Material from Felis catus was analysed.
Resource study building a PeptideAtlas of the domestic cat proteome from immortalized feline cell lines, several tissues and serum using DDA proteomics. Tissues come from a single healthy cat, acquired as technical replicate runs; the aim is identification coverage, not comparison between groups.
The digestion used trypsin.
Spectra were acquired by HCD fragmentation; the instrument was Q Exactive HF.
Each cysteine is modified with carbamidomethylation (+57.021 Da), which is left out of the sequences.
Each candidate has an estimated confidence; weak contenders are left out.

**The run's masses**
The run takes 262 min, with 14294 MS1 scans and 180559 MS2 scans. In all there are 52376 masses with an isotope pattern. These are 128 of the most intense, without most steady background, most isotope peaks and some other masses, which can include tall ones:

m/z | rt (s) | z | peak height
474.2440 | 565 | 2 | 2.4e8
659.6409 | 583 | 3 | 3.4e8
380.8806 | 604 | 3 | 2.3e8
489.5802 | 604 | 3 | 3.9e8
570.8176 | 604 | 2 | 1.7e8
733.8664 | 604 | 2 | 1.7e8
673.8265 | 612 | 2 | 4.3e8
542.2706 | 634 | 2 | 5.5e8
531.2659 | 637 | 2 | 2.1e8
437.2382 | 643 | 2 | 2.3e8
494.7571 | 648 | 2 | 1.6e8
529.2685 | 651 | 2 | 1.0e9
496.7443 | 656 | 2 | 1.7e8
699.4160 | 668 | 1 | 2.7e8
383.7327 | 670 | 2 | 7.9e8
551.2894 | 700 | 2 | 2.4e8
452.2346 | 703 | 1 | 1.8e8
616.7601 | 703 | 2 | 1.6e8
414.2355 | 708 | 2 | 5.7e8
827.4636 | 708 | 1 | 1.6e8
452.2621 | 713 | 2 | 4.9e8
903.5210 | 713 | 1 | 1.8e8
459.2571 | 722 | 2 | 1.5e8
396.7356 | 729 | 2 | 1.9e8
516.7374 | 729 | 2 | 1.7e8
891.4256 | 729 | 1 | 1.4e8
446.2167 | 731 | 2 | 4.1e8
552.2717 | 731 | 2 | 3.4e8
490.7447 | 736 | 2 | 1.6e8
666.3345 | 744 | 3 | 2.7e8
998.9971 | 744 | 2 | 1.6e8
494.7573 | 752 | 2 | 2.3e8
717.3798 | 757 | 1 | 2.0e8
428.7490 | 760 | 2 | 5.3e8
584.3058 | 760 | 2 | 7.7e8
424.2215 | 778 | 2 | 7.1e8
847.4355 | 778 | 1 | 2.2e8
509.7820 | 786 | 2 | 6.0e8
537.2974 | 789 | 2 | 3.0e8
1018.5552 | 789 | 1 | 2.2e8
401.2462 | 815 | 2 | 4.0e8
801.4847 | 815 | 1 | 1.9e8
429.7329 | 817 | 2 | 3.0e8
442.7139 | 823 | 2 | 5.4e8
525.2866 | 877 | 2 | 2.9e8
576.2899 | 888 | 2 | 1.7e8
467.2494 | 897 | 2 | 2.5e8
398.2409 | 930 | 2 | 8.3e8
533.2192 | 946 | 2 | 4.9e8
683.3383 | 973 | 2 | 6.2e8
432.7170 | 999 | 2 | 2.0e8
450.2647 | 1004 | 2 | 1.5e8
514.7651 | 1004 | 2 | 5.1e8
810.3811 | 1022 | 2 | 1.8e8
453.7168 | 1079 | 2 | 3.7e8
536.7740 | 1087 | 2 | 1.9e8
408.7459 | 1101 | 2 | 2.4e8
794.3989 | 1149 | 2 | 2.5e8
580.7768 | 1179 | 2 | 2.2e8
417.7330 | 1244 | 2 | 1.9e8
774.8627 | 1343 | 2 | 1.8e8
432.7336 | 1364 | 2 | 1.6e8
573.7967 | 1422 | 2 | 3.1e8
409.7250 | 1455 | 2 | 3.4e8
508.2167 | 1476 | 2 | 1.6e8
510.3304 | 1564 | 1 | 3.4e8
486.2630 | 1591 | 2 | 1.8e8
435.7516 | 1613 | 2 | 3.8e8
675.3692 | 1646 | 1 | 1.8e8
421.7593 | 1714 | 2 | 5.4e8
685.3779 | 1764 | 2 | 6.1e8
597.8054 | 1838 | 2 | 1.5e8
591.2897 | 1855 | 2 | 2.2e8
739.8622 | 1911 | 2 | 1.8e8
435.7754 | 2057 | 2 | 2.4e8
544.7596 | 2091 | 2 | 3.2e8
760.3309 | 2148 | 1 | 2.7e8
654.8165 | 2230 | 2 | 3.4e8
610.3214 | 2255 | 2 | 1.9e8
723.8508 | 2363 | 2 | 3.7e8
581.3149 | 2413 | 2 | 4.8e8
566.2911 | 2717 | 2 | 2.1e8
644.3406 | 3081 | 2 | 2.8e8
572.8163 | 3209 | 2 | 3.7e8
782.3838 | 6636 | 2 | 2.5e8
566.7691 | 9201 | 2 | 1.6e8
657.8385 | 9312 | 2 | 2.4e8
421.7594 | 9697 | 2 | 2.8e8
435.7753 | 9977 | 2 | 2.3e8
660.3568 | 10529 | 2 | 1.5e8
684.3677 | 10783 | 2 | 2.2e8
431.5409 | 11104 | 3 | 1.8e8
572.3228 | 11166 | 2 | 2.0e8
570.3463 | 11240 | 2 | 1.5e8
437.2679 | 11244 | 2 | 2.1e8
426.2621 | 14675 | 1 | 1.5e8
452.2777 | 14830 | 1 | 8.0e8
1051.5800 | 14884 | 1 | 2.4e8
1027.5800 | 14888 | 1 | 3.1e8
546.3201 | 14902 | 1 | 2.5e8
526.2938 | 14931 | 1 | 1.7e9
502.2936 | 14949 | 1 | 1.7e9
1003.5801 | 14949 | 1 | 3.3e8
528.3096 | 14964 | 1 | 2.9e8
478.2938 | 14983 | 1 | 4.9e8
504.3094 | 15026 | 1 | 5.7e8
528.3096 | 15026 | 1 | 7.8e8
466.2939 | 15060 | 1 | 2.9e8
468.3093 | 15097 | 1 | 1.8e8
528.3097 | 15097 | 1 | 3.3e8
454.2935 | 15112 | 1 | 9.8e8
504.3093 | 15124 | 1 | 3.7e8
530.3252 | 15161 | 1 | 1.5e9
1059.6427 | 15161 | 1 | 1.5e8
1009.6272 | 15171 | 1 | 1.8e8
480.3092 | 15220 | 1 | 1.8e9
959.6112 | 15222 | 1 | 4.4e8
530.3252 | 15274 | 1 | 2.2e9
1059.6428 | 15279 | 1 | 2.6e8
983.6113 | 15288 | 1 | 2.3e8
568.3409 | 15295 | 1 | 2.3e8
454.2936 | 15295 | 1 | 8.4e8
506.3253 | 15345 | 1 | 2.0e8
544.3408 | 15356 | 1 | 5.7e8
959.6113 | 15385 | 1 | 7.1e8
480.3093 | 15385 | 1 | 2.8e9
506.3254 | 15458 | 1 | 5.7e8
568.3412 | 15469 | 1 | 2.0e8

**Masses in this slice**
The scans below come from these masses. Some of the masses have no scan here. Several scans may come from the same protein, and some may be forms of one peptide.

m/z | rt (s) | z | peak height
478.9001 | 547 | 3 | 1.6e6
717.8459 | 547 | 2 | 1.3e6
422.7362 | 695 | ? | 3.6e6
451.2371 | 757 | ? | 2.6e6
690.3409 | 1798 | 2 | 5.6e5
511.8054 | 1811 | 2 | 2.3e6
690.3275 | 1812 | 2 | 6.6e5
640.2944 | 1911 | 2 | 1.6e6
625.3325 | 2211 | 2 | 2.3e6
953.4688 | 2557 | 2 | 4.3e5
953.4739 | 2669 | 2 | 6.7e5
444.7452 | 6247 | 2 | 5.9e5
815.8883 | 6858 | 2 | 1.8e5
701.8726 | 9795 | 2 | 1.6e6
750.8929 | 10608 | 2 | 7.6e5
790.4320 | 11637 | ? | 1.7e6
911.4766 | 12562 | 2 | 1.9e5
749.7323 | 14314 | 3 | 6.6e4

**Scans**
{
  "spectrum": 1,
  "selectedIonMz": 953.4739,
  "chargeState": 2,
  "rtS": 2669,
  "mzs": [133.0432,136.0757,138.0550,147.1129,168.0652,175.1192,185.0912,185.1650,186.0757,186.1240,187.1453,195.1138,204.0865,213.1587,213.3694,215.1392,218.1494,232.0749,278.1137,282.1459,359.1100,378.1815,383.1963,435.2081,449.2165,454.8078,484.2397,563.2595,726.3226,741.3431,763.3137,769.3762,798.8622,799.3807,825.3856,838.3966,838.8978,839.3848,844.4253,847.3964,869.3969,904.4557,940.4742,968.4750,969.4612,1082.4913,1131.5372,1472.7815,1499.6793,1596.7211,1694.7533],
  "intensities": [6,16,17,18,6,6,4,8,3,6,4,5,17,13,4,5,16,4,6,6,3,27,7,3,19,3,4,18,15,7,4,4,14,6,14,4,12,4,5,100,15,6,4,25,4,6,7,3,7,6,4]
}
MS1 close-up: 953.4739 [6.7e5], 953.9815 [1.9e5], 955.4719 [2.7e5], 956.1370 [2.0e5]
ID: VLPPSTTQEQVYNACAK [99%]
Protein: Kinesin-like protein (KIF5C, A0ABI7XK01)
Annotation: 147.1129 [y1], 218.1494 [y2], 378.1815 [y3], 449.2165 [y4], 563.2595 [y5], 726.3226 [y6], 825.3856 [y7], 1082.4913 [y9], 1499.6793 [y13], 1596.7211 [y14], 798.8622 [y14^2+], 847.3964 [y15^2+], 213.1587 [b2], 741.3431 [y13-H2O^2+], 838.3966 [y15-H2O^2+], 185.1650 [a2], 185.0912 [internal PS], 195.1138 [internal PP], 232.0749 [internal AC], 278.1137 [internal YN], 282.1459 [internal PPS], 484.2397 [internal PPSTT], 133.0432 [immonium C(cam)], 136.0757 [immonium Y]

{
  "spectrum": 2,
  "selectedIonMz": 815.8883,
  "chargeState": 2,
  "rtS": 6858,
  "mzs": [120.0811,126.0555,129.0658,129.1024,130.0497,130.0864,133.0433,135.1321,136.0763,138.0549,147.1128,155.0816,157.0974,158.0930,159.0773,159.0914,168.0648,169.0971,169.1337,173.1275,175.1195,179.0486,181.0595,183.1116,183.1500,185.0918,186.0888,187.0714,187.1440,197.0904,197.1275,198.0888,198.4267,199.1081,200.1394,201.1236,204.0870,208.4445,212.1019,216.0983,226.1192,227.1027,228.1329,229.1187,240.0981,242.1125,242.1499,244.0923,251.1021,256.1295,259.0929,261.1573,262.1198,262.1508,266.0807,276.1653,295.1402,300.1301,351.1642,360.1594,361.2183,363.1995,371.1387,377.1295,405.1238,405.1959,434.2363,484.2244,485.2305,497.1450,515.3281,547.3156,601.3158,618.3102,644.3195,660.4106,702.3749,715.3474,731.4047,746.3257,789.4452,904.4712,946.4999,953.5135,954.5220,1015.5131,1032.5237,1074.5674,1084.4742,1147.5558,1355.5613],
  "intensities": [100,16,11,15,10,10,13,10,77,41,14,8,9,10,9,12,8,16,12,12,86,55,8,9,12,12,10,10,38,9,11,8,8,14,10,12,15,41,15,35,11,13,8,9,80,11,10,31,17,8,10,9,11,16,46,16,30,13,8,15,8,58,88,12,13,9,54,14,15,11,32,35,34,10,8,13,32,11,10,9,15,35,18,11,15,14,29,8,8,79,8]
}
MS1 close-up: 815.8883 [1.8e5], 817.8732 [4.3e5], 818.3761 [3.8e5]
ID: [Gln->pyro-Glu]-QQMLDQDELLASTR [99%]
Protein: Kinesin-like protein (KIF5C, A0ABI7XK01)
Annotation: 175.1195 [y1], 276.1653 [y2], 363.1995 [y3], 434.2363 [y4], 547.3156 [y5], 660.4106 [y6], 789.4452 [y7], 904.4712 [y8], 1032.5237 [y9], 1147.5558 [y10], 240.0981 [b2], 371.1387 [b3], 484.2244 [b4], 1084.4742 [b9], 158.0930 [y1-NH3], 1015.5131 [y9-NH3], 212.1019 [a2], 360.1594 [internal MLD]

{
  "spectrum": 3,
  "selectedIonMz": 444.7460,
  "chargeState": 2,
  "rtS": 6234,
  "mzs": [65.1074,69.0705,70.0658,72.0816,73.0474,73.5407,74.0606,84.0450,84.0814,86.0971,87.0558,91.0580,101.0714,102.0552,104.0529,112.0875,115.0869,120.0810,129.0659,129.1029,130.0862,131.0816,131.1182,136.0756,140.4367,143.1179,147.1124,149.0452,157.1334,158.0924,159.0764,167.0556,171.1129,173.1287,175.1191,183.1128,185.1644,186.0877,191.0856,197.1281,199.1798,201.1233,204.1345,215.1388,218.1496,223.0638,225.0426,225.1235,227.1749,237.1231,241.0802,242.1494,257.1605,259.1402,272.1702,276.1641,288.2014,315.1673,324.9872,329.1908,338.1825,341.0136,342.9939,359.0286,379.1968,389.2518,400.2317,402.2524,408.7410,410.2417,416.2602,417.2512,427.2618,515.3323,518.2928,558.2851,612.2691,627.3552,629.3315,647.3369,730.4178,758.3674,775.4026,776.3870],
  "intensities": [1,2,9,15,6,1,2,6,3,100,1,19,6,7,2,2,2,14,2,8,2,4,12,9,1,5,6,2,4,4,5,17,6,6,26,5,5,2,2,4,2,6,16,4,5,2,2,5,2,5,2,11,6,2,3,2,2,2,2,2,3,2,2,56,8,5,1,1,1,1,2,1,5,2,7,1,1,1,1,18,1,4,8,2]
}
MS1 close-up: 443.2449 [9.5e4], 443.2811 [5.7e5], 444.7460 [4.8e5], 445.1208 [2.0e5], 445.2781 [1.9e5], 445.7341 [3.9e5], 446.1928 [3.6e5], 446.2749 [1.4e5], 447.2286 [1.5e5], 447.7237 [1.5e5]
ID: IQEELTR [65%]; LQEELTR [30%]
Leucine and isoleucine cannot be told apart here.
Protein: Kinesin-like protein (KIF5C, A0ABI7XK01)
Annotation for the leading candidate: 175.1191 [y1], 276.1641 [y2], 389.2518 [y3], 518.2928 [y4], 647.3369 [y5], 775.4026 [y6], 242.1494 [b2], 158.0924 [y1-NH3], 259.1402 [y2-NH3], 629.3315 [y5-H2O], 315.1673 [y5-H2O^2+], 758.3674 [y6-NH3], 379.1968 [y6-H2O^2+], 225.1235 [b2-NH3], 74.0606 [immonium T], 84.0450 [immonium E-H2O], 86.0971 [immonium L/I], 101.0714 [immonium Q], 102.0552 [immonium E], 112.0875 [immonium R-NH3]

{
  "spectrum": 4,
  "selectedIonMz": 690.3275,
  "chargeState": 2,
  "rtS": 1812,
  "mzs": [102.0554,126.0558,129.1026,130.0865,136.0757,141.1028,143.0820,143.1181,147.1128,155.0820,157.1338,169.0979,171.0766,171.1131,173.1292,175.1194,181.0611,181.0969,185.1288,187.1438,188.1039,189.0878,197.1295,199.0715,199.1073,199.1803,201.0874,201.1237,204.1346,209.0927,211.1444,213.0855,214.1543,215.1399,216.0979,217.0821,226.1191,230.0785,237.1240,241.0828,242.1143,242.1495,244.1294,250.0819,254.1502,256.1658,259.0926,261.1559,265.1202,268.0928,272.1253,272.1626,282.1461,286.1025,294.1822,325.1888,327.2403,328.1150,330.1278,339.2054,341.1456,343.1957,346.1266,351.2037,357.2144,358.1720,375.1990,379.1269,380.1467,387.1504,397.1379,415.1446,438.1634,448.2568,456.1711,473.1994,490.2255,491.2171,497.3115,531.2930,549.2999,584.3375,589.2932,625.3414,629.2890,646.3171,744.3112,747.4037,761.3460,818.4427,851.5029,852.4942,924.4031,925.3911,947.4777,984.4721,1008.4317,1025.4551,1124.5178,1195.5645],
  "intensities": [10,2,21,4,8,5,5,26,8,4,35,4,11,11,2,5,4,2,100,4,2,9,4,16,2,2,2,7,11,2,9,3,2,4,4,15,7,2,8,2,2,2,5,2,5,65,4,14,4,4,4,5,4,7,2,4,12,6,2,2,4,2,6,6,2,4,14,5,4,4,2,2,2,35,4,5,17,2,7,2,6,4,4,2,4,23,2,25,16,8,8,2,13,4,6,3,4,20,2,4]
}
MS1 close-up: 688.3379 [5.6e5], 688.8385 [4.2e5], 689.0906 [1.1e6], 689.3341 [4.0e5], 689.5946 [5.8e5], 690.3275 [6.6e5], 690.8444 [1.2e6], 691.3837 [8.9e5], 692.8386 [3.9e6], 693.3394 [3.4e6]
ID: ESSEEAPTTPFGK [99%]
Protein: RAB3 GTPase activating non-catalytic protein subunit 2 (RAB3GAP2, A0ABI7W399)
Annotation: 147.1128 [y1], 204.1346 [y2], 351.2037 [y3], 448.2568 [y4], 549.2999 [y5], 747.4037 [y7], 818.4427 [y8], 947.4777 [y9], 217.0821 [b2], 129.1026 [y1-H2O], 130.0865 [y1-NH3], 531.2930 [y5-H2O], 199.0715 [b2-H2O], 286.1025 [b3-H2O], 415.1446 [b4-H2O], 102.0554 [a1], 189.0878 [a2], 328.1150 [internal SEE-H2O], 330.1278 [internal EEA], 346.1266 [internal SEE]

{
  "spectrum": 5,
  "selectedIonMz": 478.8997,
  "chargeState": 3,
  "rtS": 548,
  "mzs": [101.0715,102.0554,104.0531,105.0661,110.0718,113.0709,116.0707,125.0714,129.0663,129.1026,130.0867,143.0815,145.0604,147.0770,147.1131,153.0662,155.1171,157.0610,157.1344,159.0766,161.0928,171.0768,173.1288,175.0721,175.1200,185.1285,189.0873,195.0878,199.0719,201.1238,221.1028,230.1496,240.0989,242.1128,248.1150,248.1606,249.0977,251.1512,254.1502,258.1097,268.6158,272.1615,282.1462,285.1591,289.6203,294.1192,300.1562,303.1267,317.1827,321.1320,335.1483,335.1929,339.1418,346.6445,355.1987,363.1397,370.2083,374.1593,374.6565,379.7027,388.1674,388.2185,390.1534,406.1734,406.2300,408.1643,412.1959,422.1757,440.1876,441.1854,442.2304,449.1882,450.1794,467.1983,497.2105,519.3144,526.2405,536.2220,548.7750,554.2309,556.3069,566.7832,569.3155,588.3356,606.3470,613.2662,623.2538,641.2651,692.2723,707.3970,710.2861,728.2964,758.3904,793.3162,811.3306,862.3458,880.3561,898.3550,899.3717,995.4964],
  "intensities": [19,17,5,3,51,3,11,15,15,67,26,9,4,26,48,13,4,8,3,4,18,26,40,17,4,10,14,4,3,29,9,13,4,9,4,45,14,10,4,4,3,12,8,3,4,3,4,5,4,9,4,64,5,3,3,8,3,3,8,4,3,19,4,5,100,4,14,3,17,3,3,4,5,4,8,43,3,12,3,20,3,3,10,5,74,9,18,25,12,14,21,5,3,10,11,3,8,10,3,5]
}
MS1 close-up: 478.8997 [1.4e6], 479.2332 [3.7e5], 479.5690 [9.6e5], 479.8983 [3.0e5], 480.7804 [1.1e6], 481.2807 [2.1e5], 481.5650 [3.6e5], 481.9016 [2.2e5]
ID: SSQHGGSSTSLASTK [99%]
Protein: non-specific serine/threonine protein kinase (DCLK1, A0ABI7ZA25)
Annotation: 147.1131 [y1], 248.1606 [y2], 335.1929 [y3], 406.2300 [y4], 519.3144 [y5], 606.3470 [y6], 707.3970 [y7], 995.4964 [y11], 566.7832 [y12^2+], 175.0721 [b2], 303.1267 [b3], 440.1876 [b4], 497.2105 [b5], 554.2309 [b6], 641.2651 [b7], 321.1320 [b7^2+], 728.2964 [b8], 129.1026 [y1-H2O], 130.0867 [y1-NH3], 230.1496 [y2-H2O], 116.0707 [y2-NH3^2+], 317.1827 [y3-H2O], 388.2185 [y4-H2O], 588.3356 [y6-H2O], 157.0610 [b2-H2O], 422.1757 [b4-H2O], 536.2220 [b6-H2O], 268.6158 [b6-H2O^2+], 623.2538 [b7-H2O], 710.2861 [b8-H2O], 811.3306 [b9-H2O], 406.1734 [b9-H2O^2+], 450.1794 [b10-NH3^2+], 147.0770 [a2], 412.1959 [a4], 526.2405 [a6], 613.2662 [a7], 145.0604 [internal GS], 157.1344 [internal LA-CO], 159.0766 [internal AS], 161.0928 [internal ST-CO], 171.0768 [internal ST-H2O], 173.1288 [internal SL-CO], 185.1285 [internal LA], 189.0873 [internal ST], 195.0878 [internal HG], 201.1238 [internal SL], 254.1502 [internal SLA-H2O], 272.1615 [internal SLA], 339.1418 [internal HGGS], 101.0715 [immonium Q], 110.0718 [immonium H]

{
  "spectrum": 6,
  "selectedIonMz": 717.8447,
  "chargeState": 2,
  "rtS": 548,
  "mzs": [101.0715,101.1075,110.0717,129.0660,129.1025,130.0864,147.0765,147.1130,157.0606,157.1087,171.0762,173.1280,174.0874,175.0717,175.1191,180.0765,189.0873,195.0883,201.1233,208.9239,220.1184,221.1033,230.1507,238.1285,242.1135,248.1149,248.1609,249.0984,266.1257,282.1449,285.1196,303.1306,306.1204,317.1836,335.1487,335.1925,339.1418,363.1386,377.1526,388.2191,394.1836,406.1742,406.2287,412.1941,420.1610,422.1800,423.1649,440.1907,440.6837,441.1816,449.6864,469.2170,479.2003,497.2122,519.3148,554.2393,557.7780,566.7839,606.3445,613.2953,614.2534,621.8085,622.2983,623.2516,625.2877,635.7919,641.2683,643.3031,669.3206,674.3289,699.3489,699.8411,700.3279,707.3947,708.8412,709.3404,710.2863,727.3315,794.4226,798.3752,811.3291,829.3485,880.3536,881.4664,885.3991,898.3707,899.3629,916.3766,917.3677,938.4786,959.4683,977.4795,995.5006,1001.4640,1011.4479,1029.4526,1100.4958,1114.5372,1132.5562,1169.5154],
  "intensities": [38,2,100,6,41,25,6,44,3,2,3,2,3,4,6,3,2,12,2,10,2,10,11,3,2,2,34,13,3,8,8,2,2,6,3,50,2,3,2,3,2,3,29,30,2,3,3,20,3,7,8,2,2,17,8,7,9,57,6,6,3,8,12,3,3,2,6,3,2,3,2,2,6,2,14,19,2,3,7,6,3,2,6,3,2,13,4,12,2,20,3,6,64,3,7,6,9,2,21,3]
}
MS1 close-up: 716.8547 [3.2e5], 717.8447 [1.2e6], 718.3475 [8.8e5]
Same neutral mass as scan 5, at another charge and at about the same time. Recurring here: scan 5's y2, y3, y4, y5, y6, y7, y11 and y12^2+.
ID: SSQHGGSSTSLASTK [99%]
Protein: non-specific serine/threonine protein kinase (DCLK1, A0ABI7ZA25)
Annotation: 147.1130 [y1], 248.1609 [y2], 335.1925 [y3], 406.2287 [y4], 519.3148 [y5], 606.3445 [y6], 707.3947 [y7], 794.4226 [y8], 881.4664 [y9], 938.4786 [y10], 995.5006 [y11], 1132.5562 [y12], 566.7839 [y12^2+], 674.3289 [y14^2+], 175.0717 [b2], 303.1306 [b3], 440.1907 [b4], 497.2122 [b5], 554.2393 [b6], 641.2683 [b7], 829.3485 [b9], 916.3766 [b10], 1029.4526 [b11], 1100.4958 [b12], 129.1025 [y1-H2O], 130.0864 [y1-NH3], 230.1507 [y2-H2O], 317.1836 [y3-H2O], 388.2191 [y4-H2O], 977.4795 [y11-H2O], 1114.5372 [y12-H2O], 557.7780 [y12-H2O^2+], 621.8085 [y13-H2O^2+], 622.2983 [y13-NH3^2+], 157.0606 [b2-H2O], 285.1196 [b3-H2O], 422.1800 [b4-H2O], 423.1649 [b4-NH3], 479.2003 [b5-H2O], 623.2516 [b7-H2O], 710.2863 [b8-H2O], 811.3291 [b9-H2O], 406.1742 [b9-H2O^2+], 898.3707 [b10-H2O], 449.6864 [b10-H2O^2+], 1011.4479 [b11-H2O], 1169.5154 [b13-H2O], 635.7919 [b14-H2O^2+], 147.0765 [a2], 412.1941 [a4], 469.2170 [a5], 1001.4640 [a11], 708.8412 [precursor-H2O^2+], 709.3404 [precursor-NH3^2+], 171.0762 [internal ST-H2O], 173.1280 [internal SL-CO], 189.0873 [internal ST], 195.0883 [internal HG], 201.1233 [internal SL], 238.1285 [internal QH-CO], 266.1257 [internal QH], 339.1418 [internal HGGS], 101.0715 [immonium Q], 101.1075 [immonium K], 110.0717 [immonium H]

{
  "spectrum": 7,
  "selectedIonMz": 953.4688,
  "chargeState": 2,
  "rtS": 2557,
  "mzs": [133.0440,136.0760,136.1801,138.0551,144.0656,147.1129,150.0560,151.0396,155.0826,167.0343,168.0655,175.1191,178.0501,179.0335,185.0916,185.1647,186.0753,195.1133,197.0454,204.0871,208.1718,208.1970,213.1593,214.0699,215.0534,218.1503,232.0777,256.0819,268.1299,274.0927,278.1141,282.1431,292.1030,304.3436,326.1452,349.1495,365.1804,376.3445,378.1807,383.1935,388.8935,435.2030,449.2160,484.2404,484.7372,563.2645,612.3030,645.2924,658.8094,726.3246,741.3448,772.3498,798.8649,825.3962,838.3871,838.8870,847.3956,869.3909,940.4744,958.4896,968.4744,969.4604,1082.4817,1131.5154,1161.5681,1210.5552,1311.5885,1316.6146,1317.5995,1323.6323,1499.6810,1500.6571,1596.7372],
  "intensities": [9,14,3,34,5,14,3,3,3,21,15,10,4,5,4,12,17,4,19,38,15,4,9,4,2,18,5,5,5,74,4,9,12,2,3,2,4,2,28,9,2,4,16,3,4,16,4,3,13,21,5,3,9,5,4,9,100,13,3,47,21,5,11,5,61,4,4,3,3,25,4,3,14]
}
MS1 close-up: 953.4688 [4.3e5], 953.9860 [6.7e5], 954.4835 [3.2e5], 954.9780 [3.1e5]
The same precursor as scan 1, but 2 min earlier. The peaks in common include scan 1's y5, y6, y7, y9, y13, y14, y14^2+ and y15^2+.
ID: VLPPSTTQEQVYNACAK [99%]
Protein: Kinesin-like protein (KIF5C, A0ABI7XK01)
Annotation: 147.1129 [y1], 218.1503 [y2], 378.1807 [y3], 449.2160 [y4], 563.2645 [y5], 726.3246 [y6], 825.3962 [y7], 1082.4817 [y9], 1210.5552 [y10], 1311.5885 [y11], 1499.6810 [y13], 1596.7372 [y14], 798.8649 [y14^2+], 847.3956 [y15^2+], 213.1593 [b2], 741.3448 [y13-H2O^2+], 838.3871 [y15-H2O^2+], 838.8870 [y15-NH3^2+], 185.1647 [a2], 282.1431 [internal PPS], 349.1495 [internal YNA], 383.1935 [internal PPST], 484.2404 [internal PPSTT], 612.3030 [internal PPSTTQ], 133.0440 [immonium C(cam)], 136.0760 [immonium Y]

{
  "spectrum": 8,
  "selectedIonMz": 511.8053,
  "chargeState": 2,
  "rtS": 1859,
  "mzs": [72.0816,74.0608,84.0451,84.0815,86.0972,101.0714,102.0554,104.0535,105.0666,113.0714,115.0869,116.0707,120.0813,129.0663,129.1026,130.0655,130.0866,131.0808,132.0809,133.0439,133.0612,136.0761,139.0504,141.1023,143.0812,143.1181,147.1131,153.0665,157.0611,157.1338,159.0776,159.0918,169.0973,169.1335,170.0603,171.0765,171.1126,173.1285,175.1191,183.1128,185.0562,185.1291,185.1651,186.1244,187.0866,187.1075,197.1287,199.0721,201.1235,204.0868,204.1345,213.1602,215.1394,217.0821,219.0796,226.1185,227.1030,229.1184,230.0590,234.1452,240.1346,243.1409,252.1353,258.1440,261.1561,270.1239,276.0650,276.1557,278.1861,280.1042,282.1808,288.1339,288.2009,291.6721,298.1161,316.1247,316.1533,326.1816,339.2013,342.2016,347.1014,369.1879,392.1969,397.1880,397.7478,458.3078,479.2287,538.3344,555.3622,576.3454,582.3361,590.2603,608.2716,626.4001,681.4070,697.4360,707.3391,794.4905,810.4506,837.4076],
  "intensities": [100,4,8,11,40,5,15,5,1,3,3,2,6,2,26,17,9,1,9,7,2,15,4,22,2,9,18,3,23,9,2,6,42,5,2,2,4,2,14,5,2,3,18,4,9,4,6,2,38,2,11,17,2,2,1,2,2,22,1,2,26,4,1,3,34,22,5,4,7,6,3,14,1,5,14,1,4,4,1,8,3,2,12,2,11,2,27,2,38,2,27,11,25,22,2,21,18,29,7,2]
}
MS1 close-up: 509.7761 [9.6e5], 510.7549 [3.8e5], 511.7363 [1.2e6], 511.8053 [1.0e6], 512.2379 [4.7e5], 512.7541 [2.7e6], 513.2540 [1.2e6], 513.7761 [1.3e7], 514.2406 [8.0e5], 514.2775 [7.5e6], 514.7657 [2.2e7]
ID: VEPAAPLAVR [99%]
Protein: RAB3 GTPase activating non-catalytic protein subunit 2 (RAB3GAP2, A0ABI7W399)
Annotation: 175.1191 [y1], 458.3078 [y4], 555.3622 [y5], 278.1861 [y5^2+], 626.4001 [y6], 697.4360 [y7], 794.4905 [y8], 397.7478 [y8^2+], 229.1184 [b2], 538.3344 [y5-NH3], 201.1235 [a2], 240.1346 [internal PAA], 282.1808 [internal APL], 72.0816 [immonium V], 84.0451 [immonium E-H2O], 86.0972 [immonium L/I], 102.0554 [immonium E]

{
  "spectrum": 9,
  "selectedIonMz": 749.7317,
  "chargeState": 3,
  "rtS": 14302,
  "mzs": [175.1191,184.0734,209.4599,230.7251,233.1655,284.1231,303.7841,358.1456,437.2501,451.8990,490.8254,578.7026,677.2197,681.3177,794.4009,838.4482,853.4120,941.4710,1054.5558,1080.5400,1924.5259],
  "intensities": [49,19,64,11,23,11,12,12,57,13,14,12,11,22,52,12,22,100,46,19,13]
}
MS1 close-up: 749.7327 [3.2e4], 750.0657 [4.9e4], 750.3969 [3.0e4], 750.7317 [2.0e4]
ID: IPEMPADVVGALLFLEDYVR [90%]
Protein: WASH complex subunit 5 (WASHC5, A0ABI7YX44)
Annotation: 175.1191 [y1], 437.2501 [y3], 681.3177 [y5], 794.4009 [y6], 941.4710 [y7], 1054.5558 [y8], 853.4120 [b8], 1080.5400 [b11], 284.1231 [internal PAD], 358.1456 [internal PEM]

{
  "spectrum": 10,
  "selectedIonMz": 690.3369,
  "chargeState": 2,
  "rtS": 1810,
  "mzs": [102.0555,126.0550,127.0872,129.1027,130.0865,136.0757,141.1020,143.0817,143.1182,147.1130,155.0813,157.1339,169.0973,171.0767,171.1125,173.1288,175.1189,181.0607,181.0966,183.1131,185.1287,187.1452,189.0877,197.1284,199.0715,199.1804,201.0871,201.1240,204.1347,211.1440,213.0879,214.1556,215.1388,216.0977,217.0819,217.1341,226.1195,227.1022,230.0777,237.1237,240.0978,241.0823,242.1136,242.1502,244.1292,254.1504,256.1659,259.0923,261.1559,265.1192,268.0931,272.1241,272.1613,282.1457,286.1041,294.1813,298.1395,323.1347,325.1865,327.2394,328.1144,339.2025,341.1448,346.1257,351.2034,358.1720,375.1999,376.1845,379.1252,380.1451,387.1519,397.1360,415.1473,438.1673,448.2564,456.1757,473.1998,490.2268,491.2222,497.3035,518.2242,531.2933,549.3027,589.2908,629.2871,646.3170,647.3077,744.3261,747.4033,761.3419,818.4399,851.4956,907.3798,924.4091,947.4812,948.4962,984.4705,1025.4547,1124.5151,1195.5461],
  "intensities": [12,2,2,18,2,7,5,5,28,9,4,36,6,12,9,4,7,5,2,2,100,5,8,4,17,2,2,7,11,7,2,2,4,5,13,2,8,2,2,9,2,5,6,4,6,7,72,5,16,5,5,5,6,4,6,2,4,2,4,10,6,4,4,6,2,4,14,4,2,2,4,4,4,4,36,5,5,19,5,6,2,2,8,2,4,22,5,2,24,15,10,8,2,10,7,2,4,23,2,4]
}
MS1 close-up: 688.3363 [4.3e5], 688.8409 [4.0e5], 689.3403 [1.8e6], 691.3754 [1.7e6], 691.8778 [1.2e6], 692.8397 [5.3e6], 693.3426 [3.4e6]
Same precursor as scan 4 and at about the same time. Shared peaks include that scan's y1, y2, y3, y4, y5, y7, y8 and y9.
ID: ESSEEAPTTPFGK [90%]
Protein: RAB3 GTPase activating non-catalytic protein subunit 2 (RAB3GAP2, A0ABI7W399)
Annotation: 147.1130 [y1], 204.1347 [y2], 351.2034 [y3], 448.2564 [y4], 549.3027 [y5], 747.4033 [y7], 818.4399 [y8], 947.4812 [y9], 217.0819 [b2], 129.1027 [y1-H2O], 130.0865 [y1-NH3], 531.2933 [y5-H2O], 199.0715 [b2-H2O], 286.1041 [b3-H2O], 415.1473 [b4-H2O], 102.0555 [a1], 189.0877 [a2]

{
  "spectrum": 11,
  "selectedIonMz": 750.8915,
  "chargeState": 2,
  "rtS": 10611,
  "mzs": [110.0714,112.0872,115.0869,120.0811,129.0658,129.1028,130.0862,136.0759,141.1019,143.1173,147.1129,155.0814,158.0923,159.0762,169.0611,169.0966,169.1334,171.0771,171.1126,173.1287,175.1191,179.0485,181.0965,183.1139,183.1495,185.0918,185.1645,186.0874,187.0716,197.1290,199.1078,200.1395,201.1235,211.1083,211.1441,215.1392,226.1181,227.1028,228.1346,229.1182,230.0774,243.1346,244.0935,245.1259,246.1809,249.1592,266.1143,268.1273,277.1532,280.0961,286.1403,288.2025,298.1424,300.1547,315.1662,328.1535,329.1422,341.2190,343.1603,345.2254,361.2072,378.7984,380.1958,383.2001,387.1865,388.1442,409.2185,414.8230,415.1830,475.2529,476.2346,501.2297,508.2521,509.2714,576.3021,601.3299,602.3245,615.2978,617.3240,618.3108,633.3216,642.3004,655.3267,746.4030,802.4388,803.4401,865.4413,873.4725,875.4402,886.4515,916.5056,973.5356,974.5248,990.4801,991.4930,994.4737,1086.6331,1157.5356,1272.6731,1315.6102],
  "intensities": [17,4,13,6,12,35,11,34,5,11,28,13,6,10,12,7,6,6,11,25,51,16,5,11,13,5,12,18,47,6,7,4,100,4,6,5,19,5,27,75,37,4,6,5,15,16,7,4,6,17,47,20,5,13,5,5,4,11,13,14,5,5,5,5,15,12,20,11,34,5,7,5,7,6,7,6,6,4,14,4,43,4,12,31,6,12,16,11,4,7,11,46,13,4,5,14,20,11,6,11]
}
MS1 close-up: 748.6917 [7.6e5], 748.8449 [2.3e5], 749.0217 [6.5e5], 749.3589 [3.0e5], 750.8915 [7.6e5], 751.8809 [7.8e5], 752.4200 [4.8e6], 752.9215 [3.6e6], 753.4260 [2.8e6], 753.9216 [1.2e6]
ID: DLGEIGGIIGTNDVK [99%]
Protein: Kinesin-like protein (KIF5C, A0ABI7XK01)
Annotation: 147.1129 [y1], 246.1809 [y2], 361.2072 [y3], 475.2529 [y4], 576.3021 [y5], 633.3216 [y6], 746.4030 [y7], 916.5056 [y9], 973.5356 [y10], 1086.6331 [y11], 1272.6731 [y13], 229.1182 [b2], 286.1403 [b3], 415.1830 [b4], 642.3004 [b7], 129.1028 [y1-H2O], 130.0862 [y1-NH3], 615.2978 [y6-H2O], 211.1083 [b2-H2O], 268.1273 [b3-H2O], 201.1235 [a2], 387.1865 [a4], 228.1346 [internal IGG], 300.1547 [internal LGE], 341.2190 [internal IGGI], 388.1442 [internal GTND]

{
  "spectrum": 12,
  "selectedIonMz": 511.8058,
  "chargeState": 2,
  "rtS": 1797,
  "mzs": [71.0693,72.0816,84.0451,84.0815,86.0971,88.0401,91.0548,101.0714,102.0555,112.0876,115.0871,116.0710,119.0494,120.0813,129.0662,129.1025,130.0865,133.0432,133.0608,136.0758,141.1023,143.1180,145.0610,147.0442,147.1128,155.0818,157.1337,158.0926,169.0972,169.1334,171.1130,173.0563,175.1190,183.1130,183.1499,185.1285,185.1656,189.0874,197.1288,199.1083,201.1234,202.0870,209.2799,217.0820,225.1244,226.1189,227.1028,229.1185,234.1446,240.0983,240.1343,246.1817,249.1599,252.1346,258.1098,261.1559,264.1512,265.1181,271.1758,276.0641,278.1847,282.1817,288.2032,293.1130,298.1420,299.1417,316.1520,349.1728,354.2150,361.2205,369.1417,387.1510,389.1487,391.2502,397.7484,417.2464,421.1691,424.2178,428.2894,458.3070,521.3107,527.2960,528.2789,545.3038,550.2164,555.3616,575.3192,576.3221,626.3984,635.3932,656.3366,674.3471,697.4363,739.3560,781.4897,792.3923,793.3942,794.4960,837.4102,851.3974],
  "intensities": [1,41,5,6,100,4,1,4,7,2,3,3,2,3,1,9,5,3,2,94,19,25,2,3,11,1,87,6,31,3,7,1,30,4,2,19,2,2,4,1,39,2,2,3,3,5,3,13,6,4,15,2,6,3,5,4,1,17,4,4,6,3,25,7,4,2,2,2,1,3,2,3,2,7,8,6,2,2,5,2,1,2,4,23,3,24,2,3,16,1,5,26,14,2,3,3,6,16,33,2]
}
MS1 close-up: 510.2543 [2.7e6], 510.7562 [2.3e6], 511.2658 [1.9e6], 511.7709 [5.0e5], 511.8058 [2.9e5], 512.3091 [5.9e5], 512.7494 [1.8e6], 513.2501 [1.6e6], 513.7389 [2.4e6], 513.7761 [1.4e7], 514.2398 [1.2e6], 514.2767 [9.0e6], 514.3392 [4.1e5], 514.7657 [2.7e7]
Same precursor as scan 8. Shared peaks include that scan's y1, y4, y5, y5^2+, y6, y7, y8 and y8^2+.
ID: VEPAAPLAVR [99%]
Protein: RAB3 GTPase activating non-catalytic protein subunit 2 (RAB3GAP2, A0ABI7W399)
Annotation: 175.1190 [y1], 458.3070 [y4], 555.3616 [y5], 278.1847 [y5^2+], 626.3984 [y6], 697.4363 [y7], 794.4960 [y8], 397.7484 [y8^2+], 229.1185 [b2], 158.0926 [y1-NH3], 201.1234 [a2], 240.1343 [internal PAA], 282.1817 [internal APL], 298.1420 [internal EPA], 521.3107 [internal PAAPLA], 72.0816 [immonium V], 84.0451 [immonium E-H2O], 86.0971 [immonium L/I], 102.0555 [immonium E], 112.0876 [immonium R-NH3]
Apparently also in the isolation window: ALYEQEIR/2 at m/z 511.27, with 185.1285 [b2], 288.2032 [y2], 417.2464 [y3], 545.3038 [y4], 674.3471 [y5], 837.4102 [y6]

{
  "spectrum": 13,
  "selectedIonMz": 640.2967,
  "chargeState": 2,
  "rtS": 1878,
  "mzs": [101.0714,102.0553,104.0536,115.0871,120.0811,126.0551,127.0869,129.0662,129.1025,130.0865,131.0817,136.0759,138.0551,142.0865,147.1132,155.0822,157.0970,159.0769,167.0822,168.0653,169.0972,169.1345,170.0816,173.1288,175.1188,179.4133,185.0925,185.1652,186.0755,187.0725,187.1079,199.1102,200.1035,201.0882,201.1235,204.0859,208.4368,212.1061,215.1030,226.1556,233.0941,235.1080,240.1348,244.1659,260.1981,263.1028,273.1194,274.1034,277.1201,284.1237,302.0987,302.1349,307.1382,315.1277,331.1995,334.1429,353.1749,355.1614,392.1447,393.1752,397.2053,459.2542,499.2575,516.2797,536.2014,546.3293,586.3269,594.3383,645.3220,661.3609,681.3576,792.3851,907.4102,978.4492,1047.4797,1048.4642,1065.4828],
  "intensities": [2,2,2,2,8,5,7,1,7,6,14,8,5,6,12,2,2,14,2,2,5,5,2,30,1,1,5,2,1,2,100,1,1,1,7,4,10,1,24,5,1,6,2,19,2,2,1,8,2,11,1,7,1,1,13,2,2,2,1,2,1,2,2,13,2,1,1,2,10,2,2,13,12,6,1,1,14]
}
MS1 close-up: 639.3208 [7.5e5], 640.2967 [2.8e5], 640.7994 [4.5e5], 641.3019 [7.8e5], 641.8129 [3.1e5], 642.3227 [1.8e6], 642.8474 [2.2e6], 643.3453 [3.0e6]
ID: DVSADFEGQSPK [99%]
Protein: Dipeptidyl peptidase 7 (DPP7, A0ABI7YSY0)
Annotation: 147.1132 [y1], 244.1659 [y2], 331.1995 [y3], 459.2542 [y4], 516.2797 [y5], 645.3220 [y6], 792.3851 [y7], 907.4102 [y8], 978.4492 [y9], 1065.4828 [y10], 215.1030 [b2], 302.1349 [b3], 129.1025 [y1-H2O], 130.0865 [y1-NH3], 226.1556 [y2-H2O], 499.2575 [y5-NH3], 1047.4797 [y10-H2O], 1048.4642 [y10-NH3], 284.1237 [b3-H2O], 355.1614 [b4-H2O], 187.1079 [a2], 131.0817 [internal SA-CO], 157.0970 [internal SP-CO], 159.0769 [internal SA], 167.0822 [internal SP-H2O], 185.0925 [internal SP], 187.0725 [internal AD], 235.1080 [internal DF-CO], 263.1028 [internal DF], 273.1194 [internal GQS], 274.1034 [internal SAD], 277.1201 [internal FE], 315.1277 [internal EGQ], 334.1429 [internal ADF], 392.1447 [internal DFE], 101.0714 [immonium Q], 102.0553 [immonium E], 120.0811 [immonium F]

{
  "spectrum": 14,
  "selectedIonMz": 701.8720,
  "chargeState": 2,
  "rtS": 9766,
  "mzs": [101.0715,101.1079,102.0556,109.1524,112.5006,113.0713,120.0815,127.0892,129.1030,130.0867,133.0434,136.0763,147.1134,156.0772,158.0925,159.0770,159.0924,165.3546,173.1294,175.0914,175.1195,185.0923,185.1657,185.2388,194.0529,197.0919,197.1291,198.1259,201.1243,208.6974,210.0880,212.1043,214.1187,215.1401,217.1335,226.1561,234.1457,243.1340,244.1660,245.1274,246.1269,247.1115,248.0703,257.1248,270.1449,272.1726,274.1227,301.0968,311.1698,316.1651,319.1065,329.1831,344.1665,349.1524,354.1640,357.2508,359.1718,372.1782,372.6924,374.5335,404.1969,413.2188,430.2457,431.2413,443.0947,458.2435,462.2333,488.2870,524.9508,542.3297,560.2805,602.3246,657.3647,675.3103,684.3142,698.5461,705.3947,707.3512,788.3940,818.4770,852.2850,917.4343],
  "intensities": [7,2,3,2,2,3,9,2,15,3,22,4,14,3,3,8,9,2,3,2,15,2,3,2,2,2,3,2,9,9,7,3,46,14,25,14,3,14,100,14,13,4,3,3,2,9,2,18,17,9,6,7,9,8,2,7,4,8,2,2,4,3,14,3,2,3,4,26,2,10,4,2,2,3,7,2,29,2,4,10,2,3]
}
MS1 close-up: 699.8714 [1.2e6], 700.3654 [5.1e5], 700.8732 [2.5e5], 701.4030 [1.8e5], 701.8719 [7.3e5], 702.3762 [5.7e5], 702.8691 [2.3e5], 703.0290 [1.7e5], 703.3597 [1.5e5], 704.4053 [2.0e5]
ID: not identified

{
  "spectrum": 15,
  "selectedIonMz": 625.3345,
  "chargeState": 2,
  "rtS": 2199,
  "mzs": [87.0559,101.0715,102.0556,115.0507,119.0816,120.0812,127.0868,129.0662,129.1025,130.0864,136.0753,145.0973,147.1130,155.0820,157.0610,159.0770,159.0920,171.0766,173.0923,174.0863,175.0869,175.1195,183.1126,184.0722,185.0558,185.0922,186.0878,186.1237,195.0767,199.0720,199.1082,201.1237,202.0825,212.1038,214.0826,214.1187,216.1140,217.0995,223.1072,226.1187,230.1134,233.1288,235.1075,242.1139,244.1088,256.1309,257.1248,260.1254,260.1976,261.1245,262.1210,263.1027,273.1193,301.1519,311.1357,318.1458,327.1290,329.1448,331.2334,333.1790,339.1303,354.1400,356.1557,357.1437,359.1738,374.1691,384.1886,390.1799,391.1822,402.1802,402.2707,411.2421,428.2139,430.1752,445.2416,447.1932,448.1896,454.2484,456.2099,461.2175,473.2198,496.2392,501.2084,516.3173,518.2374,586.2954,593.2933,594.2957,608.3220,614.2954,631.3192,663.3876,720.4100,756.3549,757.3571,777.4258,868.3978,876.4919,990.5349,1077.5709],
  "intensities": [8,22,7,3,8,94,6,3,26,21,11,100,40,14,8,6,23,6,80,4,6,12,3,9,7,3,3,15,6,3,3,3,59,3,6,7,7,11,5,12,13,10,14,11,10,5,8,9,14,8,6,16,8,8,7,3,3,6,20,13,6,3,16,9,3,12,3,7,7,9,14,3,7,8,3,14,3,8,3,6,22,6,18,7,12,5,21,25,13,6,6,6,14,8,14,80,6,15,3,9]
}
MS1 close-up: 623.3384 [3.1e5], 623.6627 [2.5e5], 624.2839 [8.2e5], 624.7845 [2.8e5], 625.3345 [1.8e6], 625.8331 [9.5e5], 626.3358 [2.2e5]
ID: TASNVGGFNAAIK [99%]
Protein: RAB3 GTPase activating non-catalytic protein subunit 2 (RAB3GAP2, A0ABI7W399)
Annotation: 147.1130 [y1], 260.1976 [y2], 331.2334 [y3], 402.2707 [y4], 516.3173 [y5], 663.3876 [y6], 720.4100 [y7], 777.4258 [y8], 876.4919 [y9], 990.5349 [y10], 1077.5709 [y11], 173.0923 [b2], 260.1254 [b3], 374.1691 [b4], 129.1025 [y1-H2O], 130.0864 [y1-NH3], 155.0820 [b2-H2O], 242.1139 [b3-H2O], 356.1557 [b4-H2O], 357.1437 [b4-NH3], 456.2099 [b5-NH3], 145.0973 [a2], 115.0507 [internal GG], 159.0770 [internal AS], 174.0863 [internal SN-CO], 184.0722 [internal SN-H2O], 186.0878 [internal NA], 186.1237 [internal NV-CO], 202.0825 [internal SN], 214.1187 [internal NV], 257.1248 [internal NAA], 262.1210 [internal FN], 273.1193 [internal ASN], 301.1519 [internal SNV], 390.1799 [internal GFNA], 87.0559 [immonium N], 120.0812 [immonium F]

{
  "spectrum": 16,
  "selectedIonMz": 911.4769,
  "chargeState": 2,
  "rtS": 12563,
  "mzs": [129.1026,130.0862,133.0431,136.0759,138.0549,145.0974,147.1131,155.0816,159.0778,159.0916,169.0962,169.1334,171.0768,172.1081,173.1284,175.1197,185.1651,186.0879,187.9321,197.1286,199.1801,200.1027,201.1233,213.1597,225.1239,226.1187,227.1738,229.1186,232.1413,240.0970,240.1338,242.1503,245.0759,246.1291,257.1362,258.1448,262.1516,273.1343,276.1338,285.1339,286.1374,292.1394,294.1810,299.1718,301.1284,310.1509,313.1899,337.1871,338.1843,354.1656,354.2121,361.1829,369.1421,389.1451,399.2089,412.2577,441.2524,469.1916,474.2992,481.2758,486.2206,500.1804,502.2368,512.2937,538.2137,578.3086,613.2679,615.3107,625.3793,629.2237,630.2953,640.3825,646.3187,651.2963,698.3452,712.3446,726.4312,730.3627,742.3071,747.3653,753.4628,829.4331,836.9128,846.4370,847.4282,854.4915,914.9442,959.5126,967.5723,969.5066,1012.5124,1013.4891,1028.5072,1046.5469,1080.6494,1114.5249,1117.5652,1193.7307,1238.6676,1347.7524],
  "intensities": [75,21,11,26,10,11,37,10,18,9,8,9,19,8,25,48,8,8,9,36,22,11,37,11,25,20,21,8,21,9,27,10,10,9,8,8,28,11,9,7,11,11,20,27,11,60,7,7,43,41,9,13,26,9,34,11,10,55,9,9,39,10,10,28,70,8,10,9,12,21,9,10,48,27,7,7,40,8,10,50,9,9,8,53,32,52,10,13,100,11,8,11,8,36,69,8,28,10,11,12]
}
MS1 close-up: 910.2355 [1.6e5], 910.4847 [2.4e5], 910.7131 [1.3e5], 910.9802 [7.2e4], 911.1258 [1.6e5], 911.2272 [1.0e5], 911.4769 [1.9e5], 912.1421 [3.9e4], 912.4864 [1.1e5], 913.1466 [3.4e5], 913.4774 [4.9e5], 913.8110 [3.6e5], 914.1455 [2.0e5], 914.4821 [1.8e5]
ID: [Gln->pyro-Glu]-QLEDCLILQTLLHSR [99%]
Protein: RAB3 GTPase activating non-catalytic protein subunit 2 (RAB3GAP2, A0ABI7W399)
Annotation: 175.1197 [y1], 262.1516 [y2], 399.2089 [y3], 512.2937 [y4], 625.3793 [y5], 726.4312 [y6], 854.4915 [y7], 967.5723 [y8], 1080.6494 [y9], 1193.7307 [y10], 225.1239 [b2], 354.1656 [b3], 469.1916 [b4], 629.2237 [b5], 742.3071 [b6], 197.1286 [a2], 338.1843 [internal LHS], 502.2368 [internal DCLI], 133.0431 [immonium C(cam)]

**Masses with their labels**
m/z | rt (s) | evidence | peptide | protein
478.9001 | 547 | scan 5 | SSQHGGSSTSLASTK | DCLK1
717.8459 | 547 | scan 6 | SSQHGGSSTSLASTK | DCLK1
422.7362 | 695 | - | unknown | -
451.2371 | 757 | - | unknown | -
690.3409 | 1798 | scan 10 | ESSEEAPTTPFGK | RAB3GAP2
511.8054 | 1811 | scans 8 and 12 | VEPAAPLAVR | RAB3GAP2
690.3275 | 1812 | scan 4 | ESSEEAPTTPFGK | RAB3GAP2
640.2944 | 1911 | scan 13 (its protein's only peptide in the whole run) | DVSADFEGQSPK | DPP7 (rests on one peptide)
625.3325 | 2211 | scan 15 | TASNVGGFNAAIK | RAB3GAP2
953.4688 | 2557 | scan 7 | VLPPSTTQEQVYNACAK | KIF5C
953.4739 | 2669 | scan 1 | VLPPSTTQEQVYNACAK | KIF5C
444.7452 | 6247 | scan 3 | IQEELTR (I or L uncertain) | KIF5C
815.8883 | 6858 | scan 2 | [Gln->pyro-Glu]-QQMLDQDELLASTR | KIF5C
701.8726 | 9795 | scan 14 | unknown | -
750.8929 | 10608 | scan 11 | DLGEIGGIIGTNDVK | KIF5C
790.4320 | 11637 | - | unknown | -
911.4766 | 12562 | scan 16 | [Gln->pyro-Glu]-QLEDCLILQTLLHSR | RAB3GAP2
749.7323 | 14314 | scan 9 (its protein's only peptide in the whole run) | IPEMPADVVGALLFLEDYVR | WASHC5 (rests on one peptide)

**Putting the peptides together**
- Scans 1, 2, 3, 7 and 11: 4 peptides of Kinesin-like protein (KIF5C, A0ABI7XK01). These scans cover residues 52-68, 447-460, 466-472 and 557-571 of its 957 residues.
- Scans 4, 8, 10, 12, 15 and 16: 4 peptides of RAB3 GTPase activating non-catalytic protein subunit 2 (RAB3GAP2, A0ABI7W399). These scans cover residues 283-295, 368-377, 893-907 and 1237-1249 of its 1394 residues.